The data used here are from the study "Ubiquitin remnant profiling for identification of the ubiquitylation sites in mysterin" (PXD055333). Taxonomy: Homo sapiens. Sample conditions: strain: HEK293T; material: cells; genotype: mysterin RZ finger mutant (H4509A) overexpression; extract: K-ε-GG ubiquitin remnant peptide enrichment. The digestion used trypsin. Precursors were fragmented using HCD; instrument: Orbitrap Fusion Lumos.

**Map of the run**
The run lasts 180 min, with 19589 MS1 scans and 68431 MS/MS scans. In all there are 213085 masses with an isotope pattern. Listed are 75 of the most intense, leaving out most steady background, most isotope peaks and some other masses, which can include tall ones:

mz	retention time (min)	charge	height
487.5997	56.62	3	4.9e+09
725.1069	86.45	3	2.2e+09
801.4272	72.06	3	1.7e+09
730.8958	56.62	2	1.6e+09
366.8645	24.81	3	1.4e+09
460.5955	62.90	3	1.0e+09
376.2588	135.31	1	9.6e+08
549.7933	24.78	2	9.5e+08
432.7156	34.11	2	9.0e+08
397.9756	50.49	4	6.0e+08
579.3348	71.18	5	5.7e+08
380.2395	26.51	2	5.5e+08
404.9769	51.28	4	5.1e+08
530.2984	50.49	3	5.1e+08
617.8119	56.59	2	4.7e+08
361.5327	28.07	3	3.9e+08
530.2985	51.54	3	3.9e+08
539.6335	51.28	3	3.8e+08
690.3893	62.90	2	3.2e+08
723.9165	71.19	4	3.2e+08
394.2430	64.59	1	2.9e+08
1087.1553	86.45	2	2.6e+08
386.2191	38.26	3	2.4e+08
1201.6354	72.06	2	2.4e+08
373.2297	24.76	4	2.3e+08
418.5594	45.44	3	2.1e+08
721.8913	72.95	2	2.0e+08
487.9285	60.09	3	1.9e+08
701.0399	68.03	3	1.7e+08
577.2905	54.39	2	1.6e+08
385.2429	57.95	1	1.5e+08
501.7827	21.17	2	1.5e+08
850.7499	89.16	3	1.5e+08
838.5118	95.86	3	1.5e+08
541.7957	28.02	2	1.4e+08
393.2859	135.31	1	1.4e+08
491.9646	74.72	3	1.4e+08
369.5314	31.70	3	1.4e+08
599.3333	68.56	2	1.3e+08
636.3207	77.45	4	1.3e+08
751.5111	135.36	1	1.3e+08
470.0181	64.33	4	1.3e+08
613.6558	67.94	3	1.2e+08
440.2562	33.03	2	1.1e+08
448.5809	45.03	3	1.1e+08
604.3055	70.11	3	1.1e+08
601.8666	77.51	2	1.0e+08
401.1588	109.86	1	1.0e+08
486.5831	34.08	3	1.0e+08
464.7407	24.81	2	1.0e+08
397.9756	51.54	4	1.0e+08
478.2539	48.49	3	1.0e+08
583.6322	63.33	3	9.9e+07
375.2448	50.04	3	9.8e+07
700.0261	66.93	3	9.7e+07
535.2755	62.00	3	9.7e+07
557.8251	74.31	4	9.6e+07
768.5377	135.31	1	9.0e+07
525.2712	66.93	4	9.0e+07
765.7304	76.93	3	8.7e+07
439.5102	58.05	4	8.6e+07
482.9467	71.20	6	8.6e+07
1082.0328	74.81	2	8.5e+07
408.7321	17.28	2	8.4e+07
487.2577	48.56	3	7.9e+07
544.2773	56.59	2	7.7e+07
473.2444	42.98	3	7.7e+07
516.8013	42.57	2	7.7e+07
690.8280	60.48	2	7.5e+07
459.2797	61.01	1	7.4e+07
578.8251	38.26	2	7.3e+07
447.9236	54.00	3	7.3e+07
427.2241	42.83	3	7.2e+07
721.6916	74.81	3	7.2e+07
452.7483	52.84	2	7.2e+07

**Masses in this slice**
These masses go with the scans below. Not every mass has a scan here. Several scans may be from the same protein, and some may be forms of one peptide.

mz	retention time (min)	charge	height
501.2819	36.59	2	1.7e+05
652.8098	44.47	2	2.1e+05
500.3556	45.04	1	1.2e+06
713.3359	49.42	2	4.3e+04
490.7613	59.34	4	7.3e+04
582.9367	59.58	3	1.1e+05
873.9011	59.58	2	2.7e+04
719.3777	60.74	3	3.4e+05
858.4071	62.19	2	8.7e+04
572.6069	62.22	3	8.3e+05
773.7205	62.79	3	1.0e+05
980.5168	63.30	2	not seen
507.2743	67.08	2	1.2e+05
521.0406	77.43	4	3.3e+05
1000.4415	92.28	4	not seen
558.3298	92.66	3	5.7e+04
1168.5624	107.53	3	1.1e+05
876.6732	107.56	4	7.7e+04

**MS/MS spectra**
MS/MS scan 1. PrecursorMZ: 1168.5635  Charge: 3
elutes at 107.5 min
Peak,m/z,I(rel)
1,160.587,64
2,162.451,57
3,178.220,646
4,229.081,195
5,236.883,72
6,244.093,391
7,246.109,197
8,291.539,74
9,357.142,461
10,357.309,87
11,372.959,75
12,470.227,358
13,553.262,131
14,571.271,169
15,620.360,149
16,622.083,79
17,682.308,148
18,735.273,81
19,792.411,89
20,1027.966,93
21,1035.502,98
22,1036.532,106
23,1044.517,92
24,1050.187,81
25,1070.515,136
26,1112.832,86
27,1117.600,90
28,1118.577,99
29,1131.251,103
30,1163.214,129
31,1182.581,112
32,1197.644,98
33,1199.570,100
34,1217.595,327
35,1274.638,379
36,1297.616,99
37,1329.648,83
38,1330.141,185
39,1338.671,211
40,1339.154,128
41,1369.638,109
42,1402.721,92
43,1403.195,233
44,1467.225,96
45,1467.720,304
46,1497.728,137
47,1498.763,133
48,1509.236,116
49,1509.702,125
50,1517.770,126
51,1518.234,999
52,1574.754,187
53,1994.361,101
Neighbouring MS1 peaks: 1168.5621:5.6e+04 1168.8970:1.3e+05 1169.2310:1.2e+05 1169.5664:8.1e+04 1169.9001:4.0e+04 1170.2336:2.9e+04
Sequences that fit: {"(ac)-ADQLTEEQIAEFK(gg)EAFSLFDKDGDGTITTK": "high"}
Peak assignments: y6 (620.360) | y8 +GD (792.411) | y12 (1297.616) | y14 +SL (1497.728) | y21²⁺ (1217.595) | y25²⁺ (1467.225) | b2 +(ac)-AD (229.081) | b3 +Q (357.142) | b4 +L (470.227) | b5 +T (571.271) | b9 (1070.515) | y18-NH3²⁺ (1035.502) | y23-NH3²⁺ (1329.648) | y26-NH3²⁺ (1509.236) | b5-H2O (553.262) | b6-H2O (682.308) | y23-NH3²⁺ 13C (1330.141) | y25²⁺ 13C (1467.720)

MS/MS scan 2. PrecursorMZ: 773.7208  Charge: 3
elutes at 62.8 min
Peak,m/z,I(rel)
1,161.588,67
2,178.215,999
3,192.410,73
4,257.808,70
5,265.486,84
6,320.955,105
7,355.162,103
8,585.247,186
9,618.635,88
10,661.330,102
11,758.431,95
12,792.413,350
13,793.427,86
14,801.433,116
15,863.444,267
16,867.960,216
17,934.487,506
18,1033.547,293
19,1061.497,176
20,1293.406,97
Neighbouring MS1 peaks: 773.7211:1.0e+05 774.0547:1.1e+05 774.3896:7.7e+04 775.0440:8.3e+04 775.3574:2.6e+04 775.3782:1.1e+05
Sequences that fit: {"(pyro)-QKDTEPTNFK(gg)VAAGTLDASTK": "high"}
Peak assignments: y8 (792.413) | y9 +A (863.444) | y10 +A (934.487) | y11 +V (1033.547) | y16²⁺ (867.960) | b3 +(pyro)-QKD (355.162) | b5 +TE (585.247) | internal PTNFK(gg)V (801.433)

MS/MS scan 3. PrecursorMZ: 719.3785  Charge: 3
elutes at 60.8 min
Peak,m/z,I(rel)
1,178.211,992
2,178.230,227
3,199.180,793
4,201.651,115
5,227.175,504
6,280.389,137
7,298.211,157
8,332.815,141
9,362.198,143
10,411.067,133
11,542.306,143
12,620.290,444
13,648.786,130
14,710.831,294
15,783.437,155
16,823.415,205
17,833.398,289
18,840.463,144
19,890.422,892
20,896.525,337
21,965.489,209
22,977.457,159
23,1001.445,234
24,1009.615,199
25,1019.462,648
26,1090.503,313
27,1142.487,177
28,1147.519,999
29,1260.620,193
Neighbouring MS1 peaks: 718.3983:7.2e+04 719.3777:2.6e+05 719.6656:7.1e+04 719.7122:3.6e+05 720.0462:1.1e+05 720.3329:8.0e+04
Sequences that fit: {"LLAK(gg)VEQLGAEGNVEESQK": "very high"}
Peak assignments: y3 +SQK (362.198) | y5 +EE (620.290) | y7 +NV (833.398) | y8 +G (890.422) | y9 +E (1019.462) | y10 +A (1090.503) | y11 +G (1147.519) | y12 +L (1260.620) | y17²⁺ (965.489) | b2 +LL (227.175) | b3 +A (298.211) | b7 (896.525) | b8 +L (1009.615) | y9-H2O (1001.445) | a2 (199.180)

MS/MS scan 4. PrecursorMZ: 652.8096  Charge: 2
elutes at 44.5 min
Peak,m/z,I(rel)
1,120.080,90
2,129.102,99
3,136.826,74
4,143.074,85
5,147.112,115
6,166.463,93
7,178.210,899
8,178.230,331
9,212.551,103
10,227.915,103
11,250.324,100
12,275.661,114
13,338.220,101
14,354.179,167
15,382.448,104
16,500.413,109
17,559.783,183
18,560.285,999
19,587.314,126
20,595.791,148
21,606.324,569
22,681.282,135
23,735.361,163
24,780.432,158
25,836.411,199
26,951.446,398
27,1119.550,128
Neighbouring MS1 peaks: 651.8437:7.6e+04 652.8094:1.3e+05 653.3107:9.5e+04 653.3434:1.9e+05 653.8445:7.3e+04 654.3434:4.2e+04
Sequences that fit: {"(pyro)-QK(gg)DTEPTNFK": "very high"}
Peak assignments: y1 +K (147.112) | y5 (606.324) | y6 +E (735.361) | y7 +T (836.411) | y8 +D (951.446) | b2 +(pyro)-QK(gg) (354.179) | y1-H2O (129.102) | b5-H2O (681.282) | immonium F (120.080)

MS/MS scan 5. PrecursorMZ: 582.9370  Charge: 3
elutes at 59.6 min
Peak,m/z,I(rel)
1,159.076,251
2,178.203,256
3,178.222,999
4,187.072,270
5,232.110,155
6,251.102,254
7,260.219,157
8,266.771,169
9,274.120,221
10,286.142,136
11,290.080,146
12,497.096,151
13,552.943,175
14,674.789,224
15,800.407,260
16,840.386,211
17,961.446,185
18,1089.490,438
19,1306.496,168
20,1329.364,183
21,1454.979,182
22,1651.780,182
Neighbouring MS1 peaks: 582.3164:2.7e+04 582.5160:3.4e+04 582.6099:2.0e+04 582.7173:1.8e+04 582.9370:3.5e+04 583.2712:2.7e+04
Sequences that fit: {"DAVLC(cam)VEC(cam)GYK(gg)YR": "high"}
Peak assignments: y5 (800.407) | y7 +EC(cam) (1089.490) | y9²⁺ +C(cam)V (674.789) | b2 +DA (187.072) | b3 +V (286.142) | a2 (159.076)

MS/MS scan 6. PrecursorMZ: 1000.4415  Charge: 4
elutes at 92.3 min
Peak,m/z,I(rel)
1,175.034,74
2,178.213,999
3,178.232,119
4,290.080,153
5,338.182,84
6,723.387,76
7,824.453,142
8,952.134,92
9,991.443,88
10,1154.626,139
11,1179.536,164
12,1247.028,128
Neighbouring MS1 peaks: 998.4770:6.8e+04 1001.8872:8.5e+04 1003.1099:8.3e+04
Sequences that fit: {"C(cam)EIDPMFQK(gg)TAASFDEC(cam)STAGVFLSTLHC(cam)QDYR": "low"}
Peak assignments: y2 +YR (338.182) | y7 (991.443) | y9 +ST (1179.536) | y21²⁺ (1247.028) | b2 +C(cam)E (290.080)

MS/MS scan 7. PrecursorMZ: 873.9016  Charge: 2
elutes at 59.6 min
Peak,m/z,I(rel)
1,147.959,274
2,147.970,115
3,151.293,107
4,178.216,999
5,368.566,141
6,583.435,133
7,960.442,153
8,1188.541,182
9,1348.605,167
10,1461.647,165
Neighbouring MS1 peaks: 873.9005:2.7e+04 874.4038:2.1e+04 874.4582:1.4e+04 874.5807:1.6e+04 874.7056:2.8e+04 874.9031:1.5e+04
Sequences that fit: {"DAVLC(cam)VEC(cam)GYK(gg)YR": "high"}
Peak assignments: y6 (960.442) | y8 +VE (1188.541) | y10 +LC(cam) (1461.647)

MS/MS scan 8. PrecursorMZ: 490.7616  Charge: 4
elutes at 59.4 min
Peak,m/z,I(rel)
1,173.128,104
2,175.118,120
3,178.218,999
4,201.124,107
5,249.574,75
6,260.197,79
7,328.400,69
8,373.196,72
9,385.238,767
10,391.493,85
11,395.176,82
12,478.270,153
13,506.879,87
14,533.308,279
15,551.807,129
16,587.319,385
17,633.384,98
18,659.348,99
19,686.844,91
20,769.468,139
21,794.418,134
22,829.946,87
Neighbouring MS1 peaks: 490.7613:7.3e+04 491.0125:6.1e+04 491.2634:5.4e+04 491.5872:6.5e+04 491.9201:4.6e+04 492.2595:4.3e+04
Sequences that fit: {"LSTADGK(gg)AFADPEVLRR": "very high"}
Peak assignments: y1 +R (175.118) | y6 (769.468) | y6²⁺ (385.238) | y8²⁺ +AD (478.270) | y9²⁺ +F (551.807) | y10²⁺ +A (587.319) | y13²⁺ +DGK(gg) (794.418) | y14²⁺ +A (829.946) | b2 +LS (201.124) | a2 (173.128)

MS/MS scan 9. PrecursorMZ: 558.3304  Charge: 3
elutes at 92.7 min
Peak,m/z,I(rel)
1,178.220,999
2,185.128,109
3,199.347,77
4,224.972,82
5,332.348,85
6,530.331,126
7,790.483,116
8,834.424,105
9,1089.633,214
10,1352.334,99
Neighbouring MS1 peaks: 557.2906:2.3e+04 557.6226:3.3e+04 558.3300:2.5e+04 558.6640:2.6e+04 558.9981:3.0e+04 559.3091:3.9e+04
Sequences that fit: {"IATANLGK(gg)FLELLR": "high"}
Peak assignments: y4 (530.331) | y6 +FL (790.483) | y8 +GK(gg) (1089.633) | b2 +IA (185.128)

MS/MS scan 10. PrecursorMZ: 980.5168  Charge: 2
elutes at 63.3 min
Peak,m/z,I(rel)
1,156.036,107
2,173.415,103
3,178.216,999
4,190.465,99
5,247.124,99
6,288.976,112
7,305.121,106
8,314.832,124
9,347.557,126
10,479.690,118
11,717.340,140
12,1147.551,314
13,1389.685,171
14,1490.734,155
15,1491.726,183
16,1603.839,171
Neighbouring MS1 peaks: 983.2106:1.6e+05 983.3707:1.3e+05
Sequences that fit: {"AATILTK(gg)STLENQNWR": "high"}
Peak assignments: y5 (717.340) | y9 (1147.551) | y10 +K(gg) (1389.685) | y11 +T (1490.734) | y12 +L (1603.839) | y11 13C (1491.726)

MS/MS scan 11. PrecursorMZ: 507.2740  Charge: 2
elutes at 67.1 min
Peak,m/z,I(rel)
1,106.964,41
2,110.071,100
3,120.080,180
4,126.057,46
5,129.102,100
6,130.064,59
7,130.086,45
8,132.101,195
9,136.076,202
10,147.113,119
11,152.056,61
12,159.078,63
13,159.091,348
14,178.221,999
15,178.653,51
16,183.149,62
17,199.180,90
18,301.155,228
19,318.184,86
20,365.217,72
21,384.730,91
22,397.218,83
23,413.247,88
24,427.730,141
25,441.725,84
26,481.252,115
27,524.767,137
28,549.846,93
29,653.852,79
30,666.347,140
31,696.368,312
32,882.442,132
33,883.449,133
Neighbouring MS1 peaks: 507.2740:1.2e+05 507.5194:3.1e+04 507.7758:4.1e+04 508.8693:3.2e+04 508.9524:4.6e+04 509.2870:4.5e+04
Sequences that fit: no peptide assigned

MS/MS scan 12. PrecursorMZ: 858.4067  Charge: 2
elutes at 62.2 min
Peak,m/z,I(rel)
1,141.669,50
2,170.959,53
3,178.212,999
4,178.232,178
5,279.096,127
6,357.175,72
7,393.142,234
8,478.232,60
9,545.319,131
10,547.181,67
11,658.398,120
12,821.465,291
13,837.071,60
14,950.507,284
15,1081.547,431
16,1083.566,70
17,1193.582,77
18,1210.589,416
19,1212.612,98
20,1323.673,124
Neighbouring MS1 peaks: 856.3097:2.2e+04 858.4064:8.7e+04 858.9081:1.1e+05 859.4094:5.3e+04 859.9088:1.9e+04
Sequences that fit: {"YDNLEMEYLQK(gg)R": "very high"}
Peak assignments: y3 +QK(gg)R (545.319) | y4 +L (658.398) | y5 +Y (821.465) | y6 +E (950.507) | y7 +M (1081.547) | y8 +E (1210.589) | y9 +L (1323.673) | b2 +YD (279.096) | b3 +N (393.142) | internal NLE (357.175)

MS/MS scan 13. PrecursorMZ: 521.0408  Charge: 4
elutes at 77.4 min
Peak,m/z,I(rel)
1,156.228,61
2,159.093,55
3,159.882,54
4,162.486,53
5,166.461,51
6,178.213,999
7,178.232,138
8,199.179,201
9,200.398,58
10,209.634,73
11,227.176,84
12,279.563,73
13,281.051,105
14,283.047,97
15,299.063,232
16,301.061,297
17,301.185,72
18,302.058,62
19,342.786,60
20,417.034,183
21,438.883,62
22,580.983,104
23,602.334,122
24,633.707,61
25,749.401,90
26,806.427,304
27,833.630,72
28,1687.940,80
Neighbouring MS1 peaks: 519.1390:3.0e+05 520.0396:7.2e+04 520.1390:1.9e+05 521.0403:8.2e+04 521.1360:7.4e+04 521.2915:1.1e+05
Sequences that fit: {"LLLMHPNLTK(gg)GFGMIGPK": "high"}
Peak assignments: y3 +GPK (301.185) | y6 +GMI (602.334) | y7 +F (749.401) | y8 +G (806.427) | b2 +LL (227.176) | a2 (199.179)

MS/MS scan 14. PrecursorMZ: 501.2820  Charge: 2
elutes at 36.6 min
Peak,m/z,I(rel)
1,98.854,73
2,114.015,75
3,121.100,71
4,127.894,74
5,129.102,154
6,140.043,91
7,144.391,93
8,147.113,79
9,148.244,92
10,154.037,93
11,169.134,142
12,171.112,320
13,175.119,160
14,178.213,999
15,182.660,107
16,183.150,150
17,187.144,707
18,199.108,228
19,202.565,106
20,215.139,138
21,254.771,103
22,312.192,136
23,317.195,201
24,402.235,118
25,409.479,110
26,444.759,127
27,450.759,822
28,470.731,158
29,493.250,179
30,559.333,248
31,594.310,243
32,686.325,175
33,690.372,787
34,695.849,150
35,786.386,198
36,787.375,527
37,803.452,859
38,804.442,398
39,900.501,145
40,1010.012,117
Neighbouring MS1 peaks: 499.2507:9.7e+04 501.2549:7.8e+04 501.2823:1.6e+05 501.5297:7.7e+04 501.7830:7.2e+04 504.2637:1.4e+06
Sequences that fit: {"TPLMK(gg)AAR": "very high"}
Peak assignments: y1 +R (175.119) | y3 +AA (317.195) | y4 +K(gg) (559.333) | y5 +M (690.372) | y6 +L (803.452) | y6²⁺ (402.235) | y7 +P (900.501) | y7²⁺ (450.759) | b2 +TP (199.108) | b3 +L (312.192) | a2 (171.112)

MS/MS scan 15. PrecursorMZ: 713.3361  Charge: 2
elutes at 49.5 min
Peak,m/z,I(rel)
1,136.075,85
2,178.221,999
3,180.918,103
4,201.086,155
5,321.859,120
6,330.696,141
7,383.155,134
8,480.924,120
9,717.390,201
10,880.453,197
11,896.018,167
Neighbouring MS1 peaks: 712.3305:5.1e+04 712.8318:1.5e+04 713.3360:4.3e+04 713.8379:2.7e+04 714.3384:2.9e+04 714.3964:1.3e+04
Sequences that fit: {"(pyro)-QAAEYYEK(gg)AQK": "moderate", "(pyro)-QAAEYYEKAQK(gg)": "very low"}
The fragments leave the site open.
Peak assignments (best match): y5 (717.390) | y6 +Y (880.453) | b4 (383.155) | immonium Y (136.075)

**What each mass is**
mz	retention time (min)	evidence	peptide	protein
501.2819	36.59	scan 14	TPLMK(gg)AAR	ANKHD1 (or a close relative)
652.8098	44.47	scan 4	(pyro)-QK(gg)DTEPTNFK	NCAPH
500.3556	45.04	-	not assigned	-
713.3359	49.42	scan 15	(pyro)-QAAEYYEK(gg)AQK (site uncertain)	IFIT5
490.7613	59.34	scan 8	LSTADGK(gg)AFADPEVLRR	ANKHD1 (or a close relative)
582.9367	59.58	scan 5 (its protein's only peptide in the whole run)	DAVLC(cam)VEC(cam)GYK(gg)YR	MSH3 (rests on one peptide)
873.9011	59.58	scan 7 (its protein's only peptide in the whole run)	DAVLC(cam)VEC(cam)GYK(gg)YR	MSH3 (rests on one peptide)
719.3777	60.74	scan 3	LLAK(gg)VEQLGAEGNVEESQK	LUC7L2
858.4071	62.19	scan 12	YDNLEMEYLQK(gg)R	NUP133
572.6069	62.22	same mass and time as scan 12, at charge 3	YDNLEMEYLQK(gg)R	NUP133
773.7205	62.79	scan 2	(pyro)-QKDTEPTNFK(gg)VAAGTLDASTK	NCAPH
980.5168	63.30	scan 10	AATILTK(gg)STLENQNWR	NCAPH
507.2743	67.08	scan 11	not assigned	-
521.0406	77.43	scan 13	LLLMHPNLTK(gg)GFGMIGPK	TMEM214
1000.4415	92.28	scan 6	C(cam)EIDPMFQK(gg)TAASFDEC(cam)STAGVFLSTLHC(cam)QDYR (uncertain)	NCAPH, if the peptide is right
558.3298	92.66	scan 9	IATANLGK(gg)FLELLR	TMEM214
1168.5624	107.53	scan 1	(ac)-ADQLTEEQIAEFK(gg)EAFSLFDKDGDGTITTK	CALM1
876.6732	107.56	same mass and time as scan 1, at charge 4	(ac)-ADQLTEEQIAEFK(gg)EAFSLFDKDGDGTITTK	CALM1

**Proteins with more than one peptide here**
- Scans 2, 4 and 10: 3 peptides of Condensin complex subunit 2 (NCAPH, Q15003). These scans cover residues 143-163 and 489-504 of its 741 residues. Scan 6 may belong here too.
- Scans 8 and 14: 2 peptides of Ankyrin repeat and KH domain-containing protein 1 (ANKHD1, Q8IWZ3). These scans cover residues 158-174 and 603-610 of its 2542 residues. Each could also come from a close relative.
- Scans 9 and 13: 2 peptides of Transmembrane protein 214 (TMEM214, Q6NUQ4). These scans cover residues 233-246 and 301-318 of its 689 residues.